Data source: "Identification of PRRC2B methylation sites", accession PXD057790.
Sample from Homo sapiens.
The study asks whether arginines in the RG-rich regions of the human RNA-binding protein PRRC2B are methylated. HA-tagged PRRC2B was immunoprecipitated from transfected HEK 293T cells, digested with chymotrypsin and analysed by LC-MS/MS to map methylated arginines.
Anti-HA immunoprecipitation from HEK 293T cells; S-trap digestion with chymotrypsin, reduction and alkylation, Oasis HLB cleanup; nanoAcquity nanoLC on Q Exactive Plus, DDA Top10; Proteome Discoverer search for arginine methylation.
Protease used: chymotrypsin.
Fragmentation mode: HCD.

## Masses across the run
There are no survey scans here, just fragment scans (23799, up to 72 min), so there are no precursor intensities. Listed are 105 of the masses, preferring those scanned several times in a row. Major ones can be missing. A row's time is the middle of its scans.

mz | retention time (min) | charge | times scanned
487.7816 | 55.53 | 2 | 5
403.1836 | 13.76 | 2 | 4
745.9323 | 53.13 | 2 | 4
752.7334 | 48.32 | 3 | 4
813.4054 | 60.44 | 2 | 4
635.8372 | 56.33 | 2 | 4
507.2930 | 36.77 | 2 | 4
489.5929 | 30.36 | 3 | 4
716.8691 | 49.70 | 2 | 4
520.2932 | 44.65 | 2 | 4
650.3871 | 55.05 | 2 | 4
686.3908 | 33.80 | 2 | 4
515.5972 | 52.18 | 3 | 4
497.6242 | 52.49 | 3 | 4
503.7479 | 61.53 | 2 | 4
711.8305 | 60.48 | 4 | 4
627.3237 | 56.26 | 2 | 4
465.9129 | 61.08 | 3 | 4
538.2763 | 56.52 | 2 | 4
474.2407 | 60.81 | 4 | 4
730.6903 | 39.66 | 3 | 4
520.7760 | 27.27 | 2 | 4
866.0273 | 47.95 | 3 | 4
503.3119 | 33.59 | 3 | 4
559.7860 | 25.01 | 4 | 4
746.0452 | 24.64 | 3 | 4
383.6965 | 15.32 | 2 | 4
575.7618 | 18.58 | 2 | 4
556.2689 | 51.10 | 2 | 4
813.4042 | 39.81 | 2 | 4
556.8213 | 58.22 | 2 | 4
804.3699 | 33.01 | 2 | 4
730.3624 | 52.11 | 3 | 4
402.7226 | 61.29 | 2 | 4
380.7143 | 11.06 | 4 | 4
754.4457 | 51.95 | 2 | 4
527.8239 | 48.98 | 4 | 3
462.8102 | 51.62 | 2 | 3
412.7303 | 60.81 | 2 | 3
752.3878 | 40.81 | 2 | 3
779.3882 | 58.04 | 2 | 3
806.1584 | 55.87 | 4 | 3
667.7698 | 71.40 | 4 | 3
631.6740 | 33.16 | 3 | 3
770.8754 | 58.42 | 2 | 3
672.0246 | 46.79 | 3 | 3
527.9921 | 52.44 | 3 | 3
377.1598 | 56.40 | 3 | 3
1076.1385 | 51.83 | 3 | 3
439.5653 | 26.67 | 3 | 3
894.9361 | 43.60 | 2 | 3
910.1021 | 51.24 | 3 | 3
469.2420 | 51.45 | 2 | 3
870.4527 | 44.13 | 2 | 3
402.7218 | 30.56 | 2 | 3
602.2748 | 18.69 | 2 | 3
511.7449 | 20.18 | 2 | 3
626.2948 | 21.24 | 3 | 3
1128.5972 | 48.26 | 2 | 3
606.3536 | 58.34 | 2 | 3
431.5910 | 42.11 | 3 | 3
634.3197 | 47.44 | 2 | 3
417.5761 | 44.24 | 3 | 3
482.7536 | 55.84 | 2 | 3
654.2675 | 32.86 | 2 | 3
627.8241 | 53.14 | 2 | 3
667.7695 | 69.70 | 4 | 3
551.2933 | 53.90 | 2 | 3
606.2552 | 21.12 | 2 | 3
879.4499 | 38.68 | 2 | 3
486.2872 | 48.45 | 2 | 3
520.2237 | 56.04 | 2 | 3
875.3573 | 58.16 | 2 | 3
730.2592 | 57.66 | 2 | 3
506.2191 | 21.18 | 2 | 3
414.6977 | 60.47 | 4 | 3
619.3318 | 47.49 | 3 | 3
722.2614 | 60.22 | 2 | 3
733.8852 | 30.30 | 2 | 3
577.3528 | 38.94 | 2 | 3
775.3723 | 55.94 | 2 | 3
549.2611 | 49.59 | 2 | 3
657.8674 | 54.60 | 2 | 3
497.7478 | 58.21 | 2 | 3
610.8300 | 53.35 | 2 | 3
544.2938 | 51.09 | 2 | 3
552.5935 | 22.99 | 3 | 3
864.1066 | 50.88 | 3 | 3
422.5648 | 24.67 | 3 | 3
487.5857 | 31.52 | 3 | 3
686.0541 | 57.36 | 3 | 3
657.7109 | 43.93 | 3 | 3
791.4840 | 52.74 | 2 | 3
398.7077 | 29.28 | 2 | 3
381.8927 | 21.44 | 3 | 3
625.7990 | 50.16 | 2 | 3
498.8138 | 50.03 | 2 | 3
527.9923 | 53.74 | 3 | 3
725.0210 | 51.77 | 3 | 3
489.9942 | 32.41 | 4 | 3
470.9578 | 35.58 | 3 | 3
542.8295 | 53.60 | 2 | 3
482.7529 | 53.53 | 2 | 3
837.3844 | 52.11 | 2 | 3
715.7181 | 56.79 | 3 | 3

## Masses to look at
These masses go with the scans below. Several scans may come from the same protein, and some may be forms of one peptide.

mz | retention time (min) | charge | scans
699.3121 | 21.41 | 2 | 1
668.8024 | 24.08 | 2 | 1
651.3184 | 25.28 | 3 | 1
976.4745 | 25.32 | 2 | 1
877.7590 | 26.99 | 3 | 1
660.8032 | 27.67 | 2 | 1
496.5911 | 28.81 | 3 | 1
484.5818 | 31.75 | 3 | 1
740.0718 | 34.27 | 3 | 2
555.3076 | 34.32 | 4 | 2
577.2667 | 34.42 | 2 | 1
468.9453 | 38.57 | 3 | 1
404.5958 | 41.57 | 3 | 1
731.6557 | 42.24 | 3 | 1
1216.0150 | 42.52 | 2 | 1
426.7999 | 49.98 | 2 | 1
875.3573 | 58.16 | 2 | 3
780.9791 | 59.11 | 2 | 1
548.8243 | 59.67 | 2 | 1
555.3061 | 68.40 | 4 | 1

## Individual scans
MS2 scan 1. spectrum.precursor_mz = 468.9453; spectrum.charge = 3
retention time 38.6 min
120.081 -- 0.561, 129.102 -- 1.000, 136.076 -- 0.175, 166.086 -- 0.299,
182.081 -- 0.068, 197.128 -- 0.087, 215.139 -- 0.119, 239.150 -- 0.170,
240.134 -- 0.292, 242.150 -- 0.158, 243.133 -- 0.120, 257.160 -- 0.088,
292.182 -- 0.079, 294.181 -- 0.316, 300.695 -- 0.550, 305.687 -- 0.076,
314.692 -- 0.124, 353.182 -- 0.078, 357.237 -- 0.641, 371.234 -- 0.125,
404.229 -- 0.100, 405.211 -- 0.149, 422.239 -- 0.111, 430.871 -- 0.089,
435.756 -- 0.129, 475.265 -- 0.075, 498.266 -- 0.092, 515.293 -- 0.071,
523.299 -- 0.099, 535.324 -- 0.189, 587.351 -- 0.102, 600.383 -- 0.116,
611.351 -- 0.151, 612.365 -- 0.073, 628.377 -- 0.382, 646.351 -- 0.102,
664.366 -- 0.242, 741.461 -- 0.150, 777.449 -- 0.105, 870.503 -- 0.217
Top hit: KRETLLEIQKF
Assignment confidence: confident
What each peak is: {"imm(F)": 120.081, "b5": 628.377, "y2": 294.181, "y1": 166.086, "y5": 664.366, "b7": 870.503, "y4": 535.324, "internal IQ": 242.150, "b5-NH3": 611.351, "b6": 741.461, "y3-NH3": 405.211, "b7²⁺": 435.756, "b6²⁺": 371.234, "b5²⁺": 314.692, "internal LE": 243.133, "internal TL": 215.139, "a5": 600.383, "y3": 422.239, "y6": 777.449, "y5-H2O": 646.351, "y3-H2O": 404.229, "b4-NH3": 498.266, "internal QK": 257.160, "internal TL-H2O": 197.128, "b5-H2O²⁺": 305.687, "b4": 515.293}

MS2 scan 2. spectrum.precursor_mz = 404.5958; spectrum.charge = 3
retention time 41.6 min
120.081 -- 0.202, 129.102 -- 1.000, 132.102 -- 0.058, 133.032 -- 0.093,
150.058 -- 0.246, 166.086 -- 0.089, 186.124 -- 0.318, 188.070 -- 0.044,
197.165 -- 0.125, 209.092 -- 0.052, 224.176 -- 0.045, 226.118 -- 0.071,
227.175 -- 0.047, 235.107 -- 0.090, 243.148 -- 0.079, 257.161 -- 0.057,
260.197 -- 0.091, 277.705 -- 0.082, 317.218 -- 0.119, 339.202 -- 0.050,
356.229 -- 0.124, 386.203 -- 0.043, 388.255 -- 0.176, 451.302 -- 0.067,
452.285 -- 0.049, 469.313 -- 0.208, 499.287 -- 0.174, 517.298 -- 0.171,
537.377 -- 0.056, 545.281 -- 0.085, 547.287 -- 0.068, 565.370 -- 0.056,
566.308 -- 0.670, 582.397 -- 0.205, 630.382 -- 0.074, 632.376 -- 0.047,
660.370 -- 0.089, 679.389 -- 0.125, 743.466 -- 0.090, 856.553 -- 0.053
Top hit: LNKILIEAGKL
Assignment confidence: confident
What each peak is: {"b4": 469.313, "b5": 582.397, "y4": 388.255, "y5-H2O": 499.287, "y5": 517.298, "b3": 356.229, "y3": 317.218, "y2": 260.197, "y7": 743.466, "y6": 630.382, "b4-H2O": 451.302, "y1": 132.102, "internal AGK": 257.161, "b5-NH3": 565.370, "y8": 856.553, "b3-NH3": 339.202, "b4-NH3": 452.285, "internal EAGK": 386.203}

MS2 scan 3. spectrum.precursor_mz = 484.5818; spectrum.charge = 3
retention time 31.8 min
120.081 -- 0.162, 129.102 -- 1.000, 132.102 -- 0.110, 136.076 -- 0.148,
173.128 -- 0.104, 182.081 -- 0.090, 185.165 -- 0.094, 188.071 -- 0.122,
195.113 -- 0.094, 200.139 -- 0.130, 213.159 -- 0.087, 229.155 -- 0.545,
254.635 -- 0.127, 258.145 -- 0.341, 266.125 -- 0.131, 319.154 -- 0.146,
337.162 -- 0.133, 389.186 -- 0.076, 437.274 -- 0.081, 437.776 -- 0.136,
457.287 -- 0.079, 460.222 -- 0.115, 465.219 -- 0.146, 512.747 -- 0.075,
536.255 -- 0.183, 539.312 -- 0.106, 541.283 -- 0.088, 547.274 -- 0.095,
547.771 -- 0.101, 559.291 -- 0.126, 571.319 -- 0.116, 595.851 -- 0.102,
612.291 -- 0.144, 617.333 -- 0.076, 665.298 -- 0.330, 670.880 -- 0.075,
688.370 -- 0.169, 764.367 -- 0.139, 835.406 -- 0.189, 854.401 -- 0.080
Top hit: AQHQAEVAKMEPL
Assignment confidence: confident
What each peak is: {"y2": 229.155, "b6": 665.298, "b8": 835.406, "b5": 536.255, "y6": 688.370, "b3-H2O": 319.154, "b4": 465.219, "b11²⁺": 612.291, "b7": 764.367, "b3": 337.162, "internal AKME": 460.222, "y1": 132.102, "b10²⁺": 547.771, "y5": 617.333, "internal KME": 389.186}

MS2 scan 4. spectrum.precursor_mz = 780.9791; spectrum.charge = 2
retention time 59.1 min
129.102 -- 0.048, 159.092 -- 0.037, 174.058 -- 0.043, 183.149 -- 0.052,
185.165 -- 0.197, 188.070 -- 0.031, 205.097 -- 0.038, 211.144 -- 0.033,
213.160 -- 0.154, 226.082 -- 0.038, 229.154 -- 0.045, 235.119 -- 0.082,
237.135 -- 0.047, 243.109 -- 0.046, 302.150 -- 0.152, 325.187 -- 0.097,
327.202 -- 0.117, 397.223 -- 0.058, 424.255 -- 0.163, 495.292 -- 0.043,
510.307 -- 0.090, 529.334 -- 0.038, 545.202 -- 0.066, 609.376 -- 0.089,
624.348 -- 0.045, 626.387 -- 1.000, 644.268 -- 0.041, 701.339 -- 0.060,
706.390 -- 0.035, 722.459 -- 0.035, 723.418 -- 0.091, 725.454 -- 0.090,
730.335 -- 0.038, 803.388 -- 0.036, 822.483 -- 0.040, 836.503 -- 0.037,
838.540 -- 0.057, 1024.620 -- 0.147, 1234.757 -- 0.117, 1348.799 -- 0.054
Top hit: LVNPIWLVPPTKAL
Assignment confidence: confident
What each peak is: {"y6": 626.387, "a2": 185.165, "b4": 424.255, "b2": 213.160, "y9": 1024.620, "b3": 327.202, "y11": 1234.757, "internal NPI": 325.187, "b6": 723.418, "y7": 725.454, "internal PIWL": 510.307, "internal PIWLV": 609.376, "internal PIW": 397.223, "y8": 838.540, "y12": 1348.799, "internal PI-CO": 183.149, "internal PPTKA": 495.292, "y5": 529.334, "b7": 836.503, "imm(W)": 159.092, "b6-NH3": 706.390, "internal PI": 211.144}

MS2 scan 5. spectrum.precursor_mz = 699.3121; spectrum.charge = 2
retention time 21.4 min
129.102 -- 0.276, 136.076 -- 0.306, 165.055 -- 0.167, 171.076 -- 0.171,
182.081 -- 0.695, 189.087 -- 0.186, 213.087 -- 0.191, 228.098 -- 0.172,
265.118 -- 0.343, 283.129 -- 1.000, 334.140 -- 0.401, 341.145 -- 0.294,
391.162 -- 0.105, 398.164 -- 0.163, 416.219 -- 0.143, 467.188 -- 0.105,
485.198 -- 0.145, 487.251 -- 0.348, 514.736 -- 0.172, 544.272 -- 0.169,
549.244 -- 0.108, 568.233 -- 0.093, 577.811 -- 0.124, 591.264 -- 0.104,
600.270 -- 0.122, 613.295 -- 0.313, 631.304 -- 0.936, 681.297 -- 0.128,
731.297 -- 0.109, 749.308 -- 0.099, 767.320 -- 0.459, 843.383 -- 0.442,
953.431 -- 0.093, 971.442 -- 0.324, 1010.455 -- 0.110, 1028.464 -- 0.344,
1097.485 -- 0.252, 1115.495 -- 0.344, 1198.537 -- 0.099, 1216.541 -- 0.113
Top hit: KSEAAGSPDQGSTY
Assignment confidence: confident
What each peak is: {"y2": 283.129, "b7": 631.304, "y1": 182.081, "y7": 767.320, "b9": 843.383, "b5": 487.251, "b11": 1028.464, "b12": 1115.495, "y2-H2O": 265.118, "b10": 971.442, "b7-H2O": 613.295, "imm(Y)": 136.076, "internal PDQ": 341.145, "b12-H2O": 1097.485, "internal PD": 213.087, "internal ST": 189.087, "b11²⁺": 514.736, "internal ST-H2O": 171.076, "b6": 544.272, "internal PDQG": 398.164, "internal PDQGS": 485.198, "b13": 1216.541, "b11-H2O": 1010.455, "b12-H2O²⁺": 549.244, "b13-H2O": 1198.537, "y7-H2O": 749.308, "b10-H2O": 953.431}

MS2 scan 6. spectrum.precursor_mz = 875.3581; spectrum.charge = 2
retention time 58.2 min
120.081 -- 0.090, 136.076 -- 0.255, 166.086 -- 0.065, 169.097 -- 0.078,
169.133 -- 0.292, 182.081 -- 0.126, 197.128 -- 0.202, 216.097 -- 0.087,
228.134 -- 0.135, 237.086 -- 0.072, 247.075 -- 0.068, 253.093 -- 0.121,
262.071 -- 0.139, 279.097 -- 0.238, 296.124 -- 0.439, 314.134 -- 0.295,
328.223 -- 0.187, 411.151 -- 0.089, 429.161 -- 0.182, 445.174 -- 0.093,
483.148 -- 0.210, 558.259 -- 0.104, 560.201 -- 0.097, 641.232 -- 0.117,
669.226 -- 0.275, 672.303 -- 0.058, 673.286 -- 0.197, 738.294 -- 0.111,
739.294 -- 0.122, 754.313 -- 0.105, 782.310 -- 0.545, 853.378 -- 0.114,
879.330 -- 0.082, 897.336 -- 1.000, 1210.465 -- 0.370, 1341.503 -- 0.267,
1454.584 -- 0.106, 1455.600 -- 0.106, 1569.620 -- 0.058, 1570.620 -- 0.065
Top hit: HDDDWIDPTDMLNY
Assignment confidence: confident
What each peak is: {"b7": 897.336, "b6": 782.310, "y2": 296.124, "b10": 1210.465, "internal DPT": 314.134, "b5": 669.226, "b11": 1341.503, "imm(Y)": 136.076, "y2-NH3": 279.097, "b4": 483.148, "internal DPTD": 429.161, "internal LN": 228.134, "y1": 182.081, "y6-NH3": 739.294, "b2": 253.093, "a5": 641.232, "y7": 853.378, "b12": 1454.584, "a6": 754.313, "internal PTDML": 558.259, "internal PTDM": 445.174, "b7-H2O": 879.330, "internal DM": 247.075, "internal PTDMLN": 672.303}

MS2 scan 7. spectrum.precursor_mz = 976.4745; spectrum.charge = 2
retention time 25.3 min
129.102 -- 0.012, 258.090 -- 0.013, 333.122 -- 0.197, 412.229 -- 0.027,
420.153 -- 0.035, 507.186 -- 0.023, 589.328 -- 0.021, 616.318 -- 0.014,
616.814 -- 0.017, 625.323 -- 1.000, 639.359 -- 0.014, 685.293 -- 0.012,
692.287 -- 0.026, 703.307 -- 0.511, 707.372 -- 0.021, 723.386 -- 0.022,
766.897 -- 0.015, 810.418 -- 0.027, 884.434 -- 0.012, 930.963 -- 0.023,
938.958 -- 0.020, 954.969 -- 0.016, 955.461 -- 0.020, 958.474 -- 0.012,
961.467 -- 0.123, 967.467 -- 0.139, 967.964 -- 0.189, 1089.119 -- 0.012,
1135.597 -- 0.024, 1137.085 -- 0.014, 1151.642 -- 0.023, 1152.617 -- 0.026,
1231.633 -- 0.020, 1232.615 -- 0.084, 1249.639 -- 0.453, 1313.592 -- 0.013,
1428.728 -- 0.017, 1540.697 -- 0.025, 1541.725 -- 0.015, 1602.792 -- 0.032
Top hit: SPARGVAGPRGQDPVSSPC[+57.0215]G
Assignment confidence: fairly confident
What each peak is: {"b13²⁺": 625.323, "y7": 703.307, "b13": 1249.639, "y3": 333.122, "precursor-NH3²⁺": 967.964, "precursor-H2O²⁺": 967.467, "b13-NH3": 1232.615, "y4": 420.153, "b17-NH3": 1602.792, "b17²⁺": 810.418, "b4": 412.229, "y16": 1540.697, "y5": 507.186, "b15²⁺": 723.386, "b19²⁺": 938.958, "b13-H2O": 1231.633, "b13-NH3²⁺": 616.814, "b15-NH3": 1428.728, "b16²⁺": 766.897, "b7": 639.359, "b13-H2O²⁺": 616.318, "internal PC[+57.0215]": 258.090, "y13": 1313.592, "y18²⁺": 884.434, "y7-H2O": 685.293}

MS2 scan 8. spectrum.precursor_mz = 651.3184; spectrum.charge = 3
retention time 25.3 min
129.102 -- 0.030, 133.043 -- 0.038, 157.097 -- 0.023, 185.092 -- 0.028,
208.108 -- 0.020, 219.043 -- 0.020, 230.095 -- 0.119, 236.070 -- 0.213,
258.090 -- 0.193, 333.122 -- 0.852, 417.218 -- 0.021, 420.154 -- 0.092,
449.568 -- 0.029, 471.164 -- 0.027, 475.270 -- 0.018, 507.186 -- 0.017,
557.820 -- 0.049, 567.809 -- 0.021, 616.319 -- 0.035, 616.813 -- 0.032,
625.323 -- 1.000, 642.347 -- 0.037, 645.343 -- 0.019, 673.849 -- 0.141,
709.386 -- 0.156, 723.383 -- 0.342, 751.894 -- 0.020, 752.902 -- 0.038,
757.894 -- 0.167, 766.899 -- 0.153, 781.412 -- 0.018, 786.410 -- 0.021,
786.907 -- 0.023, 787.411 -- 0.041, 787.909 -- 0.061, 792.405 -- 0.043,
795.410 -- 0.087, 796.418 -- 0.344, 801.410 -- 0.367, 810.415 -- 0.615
Same neutral mass as scan 7, at another charge and at about the same time. Shared peaks include scan 7's b13²⁺, b15²⁺, b16²⁺, b17²⁺, y3, y4 and y5.
Top hit: SPARGVAGPRGQDPVSSPC[+57.0215]G
Assignment confidence: fairly confident
What each peak is: {"b13²⁺": 625.323, "y3": 333.122, "b17²⁺": 810.415, "b17-H2O²⁺": 801.410, "b15²⁺": 723.383, "y2": 236.070, "internal PC[+57.0215]": 258.090, "b16-H2O²⁺": 757.894, "b16²⁺": 766.899, "b14²⁺": 673.849, "internal PC[+57.0215]-CO": 230.095, "y4": 420.154, "imm(C(cam))": 133.043, "b13-H2O²⁺": 616.319, "b13-NH3²⁺": 616.813, "b2": 185.092, "a2": 157.097, "b12²⁺": 567.809, "b10²⁺": 475.270, "y5": 507.186}

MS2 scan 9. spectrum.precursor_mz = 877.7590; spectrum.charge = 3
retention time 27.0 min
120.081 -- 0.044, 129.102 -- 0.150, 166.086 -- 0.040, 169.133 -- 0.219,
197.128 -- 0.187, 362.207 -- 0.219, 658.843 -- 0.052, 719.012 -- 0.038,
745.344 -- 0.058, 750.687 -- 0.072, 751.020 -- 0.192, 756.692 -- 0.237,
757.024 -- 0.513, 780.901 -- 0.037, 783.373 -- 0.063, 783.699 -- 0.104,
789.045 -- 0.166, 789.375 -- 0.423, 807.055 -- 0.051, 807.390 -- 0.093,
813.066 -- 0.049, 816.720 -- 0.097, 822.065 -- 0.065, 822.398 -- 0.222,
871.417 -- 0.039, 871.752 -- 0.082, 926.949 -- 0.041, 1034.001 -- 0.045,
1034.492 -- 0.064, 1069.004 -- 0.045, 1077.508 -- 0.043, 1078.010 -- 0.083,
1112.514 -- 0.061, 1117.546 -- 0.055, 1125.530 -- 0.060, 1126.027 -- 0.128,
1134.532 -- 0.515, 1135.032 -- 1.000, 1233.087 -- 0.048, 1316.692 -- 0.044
Top hit: KIDEC[+57.0215]EKKKREDYESQSNPVF as its M+2 isotope
Assignment confidence: tentative
What each peak is: {"b18²⁺ iso1": 1135.032, "b18²⁺": 1134.532, "y3": 362.207, "b18-NH3²⁺": 1126.027, "b17²⁺ iso1": 1078.010, "precursor-NH3³⁺ iso1": 871.752, "b18-H2O²⁺": 1125.530, "b17-NH3²⁺": 1069.004, "b16²⁺": 1034.001, "imm(F)": 120.081, "b17²⁺": 1077.508, "y1": 166.086, "precursor-NH3³⁺": 871.417}

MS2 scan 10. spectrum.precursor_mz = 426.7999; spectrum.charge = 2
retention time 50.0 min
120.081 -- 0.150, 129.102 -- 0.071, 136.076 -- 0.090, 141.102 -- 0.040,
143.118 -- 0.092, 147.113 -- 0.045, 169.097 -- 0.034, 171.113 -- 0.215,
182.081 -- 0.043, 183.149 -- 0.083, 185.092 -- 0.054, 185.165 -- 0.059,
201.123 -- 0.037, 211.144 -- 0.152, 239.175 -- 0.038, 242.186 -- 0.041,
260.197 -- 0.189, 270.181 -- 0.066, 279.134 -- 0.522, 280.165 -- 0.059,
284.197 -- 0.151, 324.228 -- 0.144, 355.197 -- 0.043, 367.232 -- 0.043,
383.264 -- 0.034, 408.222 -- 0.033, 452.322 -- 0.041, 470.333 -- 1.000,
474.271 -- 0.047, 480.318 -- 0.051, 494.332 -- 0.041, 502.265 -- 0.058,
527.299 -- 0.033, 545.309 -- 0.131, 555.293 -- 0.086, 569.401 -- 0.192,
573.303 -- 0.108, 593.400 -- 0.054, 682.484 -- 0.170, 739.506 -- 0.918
Top hit: IGLVPILK
Assignment confidence: fairly confident
What each peak is: {"y4": 470.333, "y7": 739.506, "b2": 171.113, "y5": 569.401, "y2": 260.197, "y6": 682.484, "internal PI": 211.144, "b3": 284.197, "internal PIL": 324.228, "a2": 143.118, "internal PI-CO": 183.149, "y1-H2O": 129.102, "internal GLV": 270.181, "b6": 593.400, "b5": 480.318, "y1": 147.113, "internal GLVP": 367.232, "y2-H2O": 242.186, "y4-H2O": 452.322, "b4": 383.264}

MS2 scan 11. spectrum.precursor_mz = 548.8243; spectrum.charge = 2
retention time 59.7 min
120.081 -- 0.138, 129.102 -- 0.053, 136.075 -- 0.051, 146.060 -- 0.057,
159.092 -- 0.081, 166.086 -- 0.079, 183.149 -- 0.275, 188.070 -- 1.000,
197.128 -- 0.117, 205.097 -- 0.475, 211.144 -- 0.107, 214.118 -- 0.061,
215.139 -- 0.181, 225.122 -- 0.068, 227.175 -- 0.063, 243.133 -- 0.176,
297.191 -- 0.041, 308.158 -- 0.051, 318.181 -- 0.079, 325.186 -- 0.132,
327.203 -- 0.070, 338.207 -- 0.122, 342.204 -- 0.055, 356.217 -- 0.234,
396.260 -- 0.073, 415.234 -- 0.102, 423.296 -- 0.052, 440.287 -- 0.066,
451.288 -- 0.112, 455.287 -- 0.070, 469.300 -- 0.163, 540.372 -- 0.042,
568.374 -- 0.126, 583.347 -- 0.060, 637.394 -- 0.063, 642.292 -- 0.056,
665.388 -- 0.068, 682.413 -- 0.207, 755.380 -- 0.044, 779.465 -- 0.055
Top hit: ELLLVNPIW
Assignment confidence: confident
What each peak is: {"y1": 205.097, "internal PI-CO": 183.149, "b3": 356.217, "b6": 682.413, "a2": 215.139, "b2": 243.133, "b4": 469.300, "internal NPI": 325.186, "b5": 568.374, "b3-H2O": 338.207, "b4-H2O": 451.288, "internal PI": 211.144, "y3": 415.234, "imm(W)": 159.092, "y2": 318.181, "internal LVN": 327.203, "b6-NH3": 665.388, "b2-H2O": 225.122, "internal LLVN": 440.287, "internal LL": 227.175, "internal VN": 214.118, "b7": 779.465, "a5": 540.372}

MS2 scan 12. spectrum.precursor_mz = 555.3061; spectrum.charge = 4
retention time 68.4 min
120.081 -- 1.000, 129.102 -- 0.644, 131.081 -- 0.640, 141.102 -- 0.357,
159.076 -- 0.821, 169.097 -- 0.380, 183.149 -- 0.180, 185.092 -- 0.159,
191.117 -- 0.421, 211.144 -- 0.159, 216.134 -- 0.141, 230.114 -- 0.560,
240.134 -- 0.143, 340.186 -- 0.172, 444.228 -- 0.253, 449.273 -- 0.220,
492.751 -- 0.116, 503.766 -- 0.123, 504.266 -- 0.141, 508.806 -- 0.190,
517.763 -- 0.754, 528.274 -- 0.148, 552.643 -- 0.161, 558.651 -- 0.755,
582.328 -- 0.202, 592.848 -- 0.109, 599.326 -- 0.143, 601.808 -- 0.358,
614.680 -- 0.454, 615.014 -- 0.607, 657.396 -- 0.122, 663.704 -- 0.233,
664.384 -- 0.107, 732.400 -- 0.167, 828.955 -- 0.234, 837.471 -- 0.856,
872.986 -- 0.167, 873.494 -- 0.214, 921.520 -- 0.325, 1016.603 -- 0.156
Top hit: KC[+57.0215]RVNSAAFPAPIEKTISKT
Assignment confidence: tentative
What each peak is: {"imm(F)": 120.081, "b9²⁺": 517.763, "internal SAA": 230.114, "b11²⁺": 601.808, "b8²⁺": 444.228, "y16-H2O²⁺": 828.955, "y9²⁺": 508.806, "internal PIE": 340.186, "y9": 1016.603, "y11²⁺": 592.848}

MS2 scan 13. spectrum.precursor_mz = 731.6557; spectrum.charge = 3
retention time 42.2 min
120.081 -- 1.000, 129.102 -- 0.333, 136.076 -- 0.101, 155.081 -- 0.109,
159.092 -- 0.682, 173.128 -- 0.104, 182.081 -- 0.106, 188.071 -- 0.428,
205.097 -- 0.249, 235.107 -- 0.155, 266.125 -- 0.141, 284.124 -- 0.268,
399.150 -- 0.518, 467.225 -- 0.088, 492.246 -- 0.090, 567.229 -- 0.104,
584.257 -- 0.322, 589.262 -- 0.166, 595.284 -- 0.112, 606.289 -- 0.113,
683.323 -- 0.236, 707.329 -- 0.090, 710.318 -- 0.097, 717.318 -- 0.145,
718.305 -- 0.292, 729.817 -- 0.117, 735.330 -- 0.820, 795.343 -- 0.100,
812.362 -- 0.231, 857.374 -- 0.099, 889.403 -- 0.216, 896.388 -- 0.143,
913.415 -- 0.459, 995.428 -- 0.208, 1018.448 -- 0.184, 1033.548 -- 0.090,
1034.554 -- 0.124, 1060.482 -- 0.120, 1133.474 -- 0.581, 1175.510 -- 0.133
Top hit: KSEFNEPGEDFTEVHQNW
Assignment confidence: confident
What each peak is: {"imm(F)": 120.081, "b6": 735.330, "imm(W)": 159.092, "b10": 1133.474, "internal PGED": 399.150, "y7": 913.415, "y4": 584.257, "b6-NH3": 718.305, "internal EPG": 284.124, "y1": 205.097, "y5": 683.323, "y6": 812.362, "b8": 889.403, "b9": 1018.448, "b5-NH3": 589.262, "b6-H2O": 717.318, "y7-NH3": 896.388, "internal HQ": 266.125, "y9": 1175.510, "y8": 1060.482, "y12²⁺": 729.817, "b5": 606.289, "internal PG": 155.081, "y4-NH3": 567.229, "y6-NH3": 795.343, "b4": 492.246, "internal TEVH": 467.225}

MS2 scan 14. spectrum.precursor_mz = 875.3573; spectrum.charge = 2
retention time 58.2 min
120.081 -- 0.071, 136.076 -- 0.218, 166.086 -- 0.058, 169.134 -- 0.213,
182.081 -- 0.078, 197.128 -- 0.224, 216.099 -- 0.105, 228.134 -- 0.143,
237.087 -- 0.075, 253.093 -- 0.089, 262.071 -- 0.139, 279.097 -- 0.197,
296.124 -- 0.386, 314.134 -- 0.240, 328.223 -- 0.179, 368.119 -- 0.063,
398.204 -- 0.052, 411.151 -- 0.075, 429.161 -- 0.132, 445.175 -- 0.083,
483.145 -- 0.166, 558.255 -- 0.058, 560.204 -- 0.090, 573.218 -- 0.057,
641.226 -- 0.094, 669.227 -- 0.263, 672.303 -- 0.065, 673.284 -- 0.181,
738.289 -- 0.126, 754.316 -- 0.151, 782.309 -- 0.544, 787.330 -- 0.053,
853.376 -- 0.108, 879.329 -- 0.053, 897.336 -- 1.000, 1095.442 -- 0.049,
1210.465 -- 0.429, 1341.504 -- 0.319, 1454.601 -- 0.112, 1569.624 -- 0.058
The same precursor as scan 6 and at about the same time. Shared peaks include scan 6's b6, b7, b10, b11, b12, y1, y2 and y7.
Top hit: HDDDWIDPTDMLNY
Assignment confidence: confident
What each peak is: {"b7": 897.336, "b6": 782.309, "b10": 1210.465, "y2": 296.124, "b11": 1341.504, "b5": 669.227, "internal DPT": 314.134, "imm(Y)": 136.076, "y2-NH3": 279.097, "b4": 483.145, "a6": 754.316, "internal LN": 228.134, "internal DPTD": 429.161, "b12": 1454.601, "y7": 853.376, "b2": 253.093, "internal PTDM": 445.175, "y1": 182.081, "internal PTDMLN": 672.303, "b3": 368.119, "internal PTDML": 558.255, "b7-H2O": 879.329, "b9": 1095.442}

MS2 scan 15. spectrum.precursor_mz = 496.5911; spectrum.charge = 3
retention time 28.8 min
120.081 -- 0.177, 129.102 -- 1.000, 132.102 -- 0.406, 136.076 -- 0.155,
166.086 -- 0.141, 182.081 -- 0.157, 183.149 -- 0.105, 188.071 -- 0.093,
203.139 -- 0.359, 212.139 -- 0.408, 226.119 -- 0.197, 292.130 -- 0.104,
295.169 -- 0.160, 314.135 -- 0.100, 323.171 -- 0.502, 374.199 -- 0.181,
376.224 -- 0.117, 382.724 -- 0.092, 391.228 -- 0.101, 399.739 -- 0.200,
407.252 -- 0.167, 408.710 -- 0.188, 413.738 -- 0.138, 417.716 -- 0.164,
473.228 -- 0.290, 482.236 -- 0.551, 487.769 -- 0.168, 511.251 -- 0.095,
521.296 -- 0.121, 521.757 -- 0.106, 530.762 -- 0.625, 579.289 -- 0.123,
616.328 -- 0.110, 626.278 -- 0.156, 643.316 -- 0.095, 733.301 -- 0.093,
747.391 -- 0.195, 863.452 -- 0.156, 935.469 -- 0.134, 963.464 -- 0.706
Top hit: RHIGGPESEPPQAL
Assignment confidence: confident
What each peak is: {"b9": 963.464, "b10²⁺": 530.762, "b9²⁺": 482.236, "internal PPQ": 323.171, "y1": 132.102, "y2": 203.139, "b9-H2O²⁺": 473.228, "internal PQ": 226.119, "b7": 747.391, "b8-H2O²⁺": 408.710, "b7²⁺": 374.199, "b3": 407.252, "b8²⁺": 417.716, "a9": 935.469, "b11²⁺": 579.289, "b5": 521.296, "b10-H2O²⁺": 521.757, "internal PES": 314.135, "b12²⁺": 643.316}

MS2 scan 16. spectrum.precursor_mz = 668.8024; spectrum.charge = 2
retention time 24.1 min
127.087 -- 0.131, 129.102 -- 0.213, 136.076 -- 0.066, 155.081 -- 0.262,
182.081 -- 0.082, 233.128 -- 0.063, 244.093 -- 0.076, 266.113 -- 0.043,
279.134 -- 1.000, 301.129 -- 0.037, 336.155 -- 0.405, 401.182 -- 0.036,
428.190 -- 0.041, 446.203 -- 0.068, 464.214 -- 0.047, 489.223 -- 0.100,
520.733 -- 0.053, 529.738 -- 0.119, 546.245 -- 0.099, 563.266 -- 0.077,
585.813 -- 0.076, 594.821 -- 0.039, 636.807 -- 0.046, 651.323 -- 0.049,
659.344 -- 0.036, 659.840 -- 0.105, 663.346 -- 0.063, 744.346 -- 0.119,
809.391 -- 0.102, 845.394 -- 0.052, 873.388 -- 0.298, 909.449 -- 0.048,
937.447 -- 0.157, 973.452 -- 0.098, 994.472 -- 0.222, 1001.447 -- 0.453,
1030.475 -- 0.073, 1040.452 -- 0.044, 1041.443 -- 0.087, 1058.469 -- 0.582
Top hit: RGQM[+15.9949]GPTEQGPY
Assignment confidence: confident
What each peak is: {"y2": 279.134, "b10": 1058.469, "b9": 1001.447, "y3": 336.155, "b8": 873.388, "internal GP": 155.081, "b10-CH4SO": 994.472, "b9-CH4SO": 937.447, "internal GP-CO": 127.087, "b7": 744.346, "b10²⁺": 529.738, "b8-CH4SO": 809.391, "b4": 489.223, "b5": 546.245, "a9": 973.452, "b10-NH3": 1041.443, "y1": 182.081, "a10": 1030.475, "y4-H2O": 446.203, "imm(Y)": 136.076, "b10-H2O²⁺": 520.733, "a8": 845.394, "y4": 464.214, "b10-H2O": 1040.452, "b8-H2O²⁺": 428.190}

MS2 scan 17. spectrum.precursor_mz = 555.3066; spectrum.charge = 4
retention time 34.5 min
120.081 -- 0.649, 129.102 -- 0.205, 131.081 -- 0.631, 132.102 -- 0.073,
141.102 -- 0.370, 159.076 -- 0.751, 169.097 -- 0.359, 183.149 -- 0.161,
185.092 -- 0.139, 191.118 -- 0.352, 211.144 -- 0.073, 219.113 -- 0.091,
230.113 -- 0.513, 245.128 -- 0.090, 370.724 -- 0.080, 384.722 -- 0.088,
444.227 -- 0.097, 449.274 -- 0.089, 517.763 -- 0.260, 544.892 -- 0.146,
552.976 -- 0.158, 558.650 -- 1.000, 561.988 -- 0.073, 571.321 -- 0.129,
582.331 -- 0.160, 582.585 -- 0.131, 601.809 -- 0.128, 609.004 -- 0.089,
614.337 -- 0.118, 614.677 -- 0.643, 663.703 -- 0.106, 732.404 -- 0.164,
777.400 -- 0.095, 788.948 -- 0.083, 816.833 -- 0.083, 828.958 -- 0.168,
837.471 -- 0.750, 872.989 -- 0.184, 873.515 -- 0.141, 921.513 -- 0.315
Top hit: no confident match

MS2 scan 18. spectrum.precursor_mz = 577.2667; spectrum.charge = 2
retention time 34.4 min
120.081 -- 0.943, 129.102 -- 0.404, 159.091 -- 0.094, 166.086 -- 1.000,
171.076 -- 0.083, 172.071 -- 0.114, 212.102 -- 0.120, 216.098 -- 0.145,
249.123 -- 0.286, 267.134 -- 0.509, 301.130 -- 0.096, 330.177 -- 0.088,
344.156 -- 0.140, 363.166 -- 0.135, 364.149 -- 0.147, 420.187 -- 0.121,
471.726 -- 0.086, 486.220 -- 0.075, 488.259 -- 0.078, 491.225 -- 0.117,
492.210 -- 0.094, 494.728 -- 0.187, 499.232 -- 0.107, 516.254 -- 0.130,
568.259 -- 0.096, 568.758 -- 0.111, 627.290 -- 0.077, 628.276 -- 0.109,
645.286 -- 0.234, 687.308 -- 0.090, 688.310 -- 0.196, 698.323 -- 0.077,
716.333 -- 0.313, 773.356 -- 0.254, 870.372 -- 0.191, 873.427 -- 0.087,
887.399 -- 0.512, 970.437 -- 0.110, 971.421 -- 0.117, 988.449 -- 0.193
Top hit: KSNWEAGNTF
Assignment confidence: confident
What each peak is: {"y1": 166.086, "imm(F)": 120.081, "b8": 887.399, "y2": 267.134, "b6": 716.333, "y2-H2O": 249.123, "b7": 773.356, "b9": 988.449, "b8-NH3": 870.372, "b9²⁺": 494.728, "y3-NH3": 364.149, "internal NT": 216.098, "internal AGNT": 344.156, "y3-H2O": 363.166, "b4": 516.254, "y4-H2O": 420.187, "y5-H2O": 491.225, "b9-NH3": 971.421, "internal GN": 172.071, "precursor-NH3²⁺": 568.758, "b9-H2O": 970.437, "b5-NH3": 628.276, "b4-NH3": 499.232, "precursor-H2O²⁺": 568.259, "internal NW": 301.130, "y5-NH3": 492.210, "imm(W)": 159.091, "b3": 330.177, "a4": 488.259, "b5-H2O": 627.290, "b6-H2O": 698.323}

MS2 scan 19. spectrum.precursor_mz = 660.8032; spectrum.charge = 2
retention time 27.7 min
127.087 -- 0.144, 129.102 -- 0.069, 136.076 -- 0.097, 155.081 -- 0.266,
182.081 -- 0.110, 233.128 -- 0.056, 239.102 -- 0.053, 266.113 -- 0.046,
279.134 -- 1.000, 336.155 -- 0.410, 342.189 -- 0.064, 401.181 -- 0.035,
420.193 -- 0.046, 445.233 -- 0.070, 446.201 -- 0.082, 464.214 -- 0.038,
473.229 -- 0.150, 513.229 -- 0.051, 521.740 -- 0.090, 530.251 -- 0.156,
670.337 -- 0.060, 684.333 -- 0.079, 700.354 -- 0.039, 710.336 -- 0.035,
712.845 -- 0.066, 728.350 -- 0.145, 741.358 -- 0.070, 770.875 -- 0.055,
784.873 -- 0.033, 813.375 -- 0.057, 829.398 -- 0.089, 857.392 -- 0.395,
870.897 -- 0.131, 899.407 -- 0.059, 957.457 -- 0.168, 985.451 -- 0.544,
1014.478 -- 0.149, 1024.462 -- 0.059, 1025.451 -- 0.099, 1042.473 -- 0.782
Against scan 16, the neutral mass is about 16.00 Da lighter. Recurring here: that scan's y1, y2, y3 and y4. Moved by the same mass: scan 16's b4 to 473.229, b5 to 530.251, b7 to 728.350, b8 to 857.392, b9 to 985.451.
Top hit: RGQMGPTEQGPY
Assignment confidence: confident
What each peak is: {"y2": 279.134, "b10": 1042.473, "b9": 985.451, "y3": 336.155, "b8": 857.392, "internal GP": 155.081, "a9": 957.457, "b5": 530.251, "b4": 473.229, "a10": 1014.478, "b7": 728.350, "internal GP-CO": 127.087, "y1": 182.081, "b10-NH3": 1025.451, "imm(Y)": 136.076, "b10²⁺": 521.740, "a8": 829.398, "y4-H2O": 446.201, "a4": 445.233, "b3": 342.189, "b10-H2O": 1024.462, "internal PTEQG": 513.229, "b8-H2O²⁺": 420.193, "a7": 700.354, "y4": 464.214, "b7-H2O": 710.336}

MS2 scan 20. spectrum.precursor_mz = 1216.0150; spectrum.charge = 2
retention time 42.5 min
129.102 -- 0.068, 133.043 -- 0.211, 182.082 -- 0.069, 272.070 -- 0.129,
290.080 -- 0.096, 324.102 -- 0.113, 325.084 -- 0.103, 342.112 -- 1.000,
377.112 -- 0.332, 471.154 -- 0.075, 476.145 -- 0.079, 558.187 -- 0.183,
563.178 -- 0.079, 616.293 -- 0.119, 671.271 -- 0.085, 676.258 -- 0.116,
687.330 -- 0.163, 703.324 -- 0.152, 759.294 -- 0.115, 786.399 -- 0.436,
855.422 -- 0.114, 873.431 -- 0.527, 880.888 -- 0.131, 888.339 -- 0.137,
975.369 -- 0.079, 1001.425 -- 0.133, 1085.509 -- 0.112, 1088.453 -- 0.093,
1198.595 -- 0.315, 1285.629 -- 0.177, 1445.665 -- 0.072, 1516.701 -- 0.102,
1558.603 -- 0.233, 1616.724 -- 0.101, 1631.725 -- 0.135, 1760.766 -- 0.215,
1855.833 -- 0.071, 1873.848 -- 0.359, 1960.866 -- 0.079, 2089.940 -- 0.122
Top hit: GISGEKDVSPDLSC[+57.0215]ADEISEC[+57.0215]Y
Assignment confidence: confident
What each peak is: {"y2": 342.112, "b9": 873.431, "b8": 786.399, "b18": 1873.848, "internal SEC[+57.0215]": 377.112, "b12": 1198.595, "y13": 1558.603, "b17": 1760.766, "imm(C(cam))": 133.043, "y4": 558.187, "b13": 1285.629, "b7": 687.330, "b16": 1631.725, "b17²⁺": 880.888, "internal EC[+57.0215]-H2O": 272.070, "b20": 2089.940, "b9-H2O": 855.422, "y2-H2O": 324.102, "b11": 1085.509, "b15": 1516.701, "internal EC[+57.0215]": 290.080, "y5": 671.271, "b19": 1960.866, "internal C[+57.0215]ADE": 476.145, "y3": 471.154, "b14": 1445.665, "b18-H2O": 1855.833, "y1": 182.082}

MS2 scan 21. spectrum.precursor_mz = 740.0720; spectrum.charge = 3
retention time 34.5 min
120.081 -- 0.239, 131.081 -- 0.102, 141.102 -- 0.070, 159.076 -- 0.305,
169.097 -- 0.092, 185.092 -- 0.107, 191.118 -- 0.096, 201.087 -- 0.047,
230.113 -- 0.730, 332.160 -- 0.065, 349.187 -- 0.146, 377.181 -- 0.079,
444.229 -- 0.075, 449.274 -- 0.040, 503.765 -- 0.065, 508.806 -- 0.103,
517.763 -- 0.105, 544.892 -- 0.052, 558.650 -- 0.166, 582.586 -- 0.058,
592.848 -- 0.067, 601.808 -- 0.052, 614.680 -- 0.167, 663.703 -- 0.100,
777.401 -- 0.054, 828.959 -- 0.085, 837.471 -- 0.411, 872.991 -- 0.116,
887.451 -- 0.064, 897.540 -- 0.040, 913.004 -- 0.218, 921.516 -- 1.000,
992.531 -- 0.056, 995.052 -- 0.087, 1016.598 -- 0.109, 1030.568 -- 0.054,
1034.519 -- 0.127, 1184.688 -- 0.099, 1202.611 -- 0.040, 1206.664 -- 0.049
Top hit: KC[+57.0215]RVNSAAFPAPIEKTISKT
Assignment confidence: tentative
What each peak is: {"internal SAA": 230.113, "imm(F)": 120.081, "b9": 1034.519, "y9": 1016.598, "b9²⁺": 517.763, "y9²⁺": 508.806, "y11": 1184.688, "y16-H2O²⁺": 828.959, "internal SAAF": 377.181, "b8²⁺": 444.229, "y11²⁺": 592.848, "b8": 887.451, "b11²⁺": 601.808, "b11": 1202.611}

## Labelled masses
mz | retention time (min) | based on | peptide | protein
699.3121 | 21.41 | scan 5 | KSEAAGSPDQGSTY | CLCC1
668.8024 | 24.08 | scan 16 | RGQM[+15.9949]GPTEQGPY | CLCC1
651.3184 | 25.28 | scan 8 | SPARGVAGPRGQDPVSSPC[+57.0215]G | CLCC1
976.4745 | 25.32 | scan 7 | SPARGVAGPRGQDPVSSPC[+57.0215]G | CLCC1
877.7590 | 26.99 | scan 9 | KIDEC[+57.0215]EKKKREDYESQSNPVF as its M+2 isotope (uncertain) | CLCC1, if the peptide is right
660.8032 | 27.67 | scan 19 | RGQMGPTEQGPY | CLCC1
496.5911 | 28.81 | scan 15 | RHIGGPESEPPQAL | CLCC1
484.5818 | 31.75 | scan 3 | AQHQAEVAKMEPL | CLCC1
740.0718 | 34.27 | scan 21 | KC[+57.0215]RVNSAAFPAPIEKTISKT (uncertain) | -
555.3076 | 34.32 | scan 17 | unknown | -
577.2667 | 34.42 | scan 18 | KSNWEAGNTF | -
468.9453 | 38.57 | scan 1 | KRETLLEIQKF | CLCC1
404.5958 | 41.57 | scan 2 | LNKILIEAGKL | CLCC1
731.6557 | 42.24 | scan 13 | KSEFNEPGEDFTEVHQNW | NAF1
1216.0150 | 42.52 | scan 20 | GISGEKDVSPDLSC[+57.0215]ADEISEC[+57.0215]Y | CLCC1
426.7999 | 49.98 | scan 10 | IGLVPILK | -
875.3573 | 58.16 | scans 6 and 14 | HDDDWIDPTDMLNY | CLCC1
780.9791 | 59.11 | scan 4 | LVNPIWLVPPTKAL | CLCC1
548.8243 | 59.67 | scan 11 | ELLLVNPIW | CLCC1
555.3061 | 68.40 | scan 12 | KC[+57.0215]RVNSAAFPAPIEKTISKT (uncertain) | -

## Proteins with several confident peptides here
- Scans 1, 2, 3, 4, 5, 6, 7, 8, 11, 14, 15, 16, 19 and 20: 11 peptides of Chloride channel CLIC-like protein 1 (CLCC1, Q96S66). These scans cover residues 19-32, 47-68, 101-111, 130-140, 238-250, 284-300, 361-374, 401-412 and 518-551 of its 551 residues. Scan 9 may belong here too.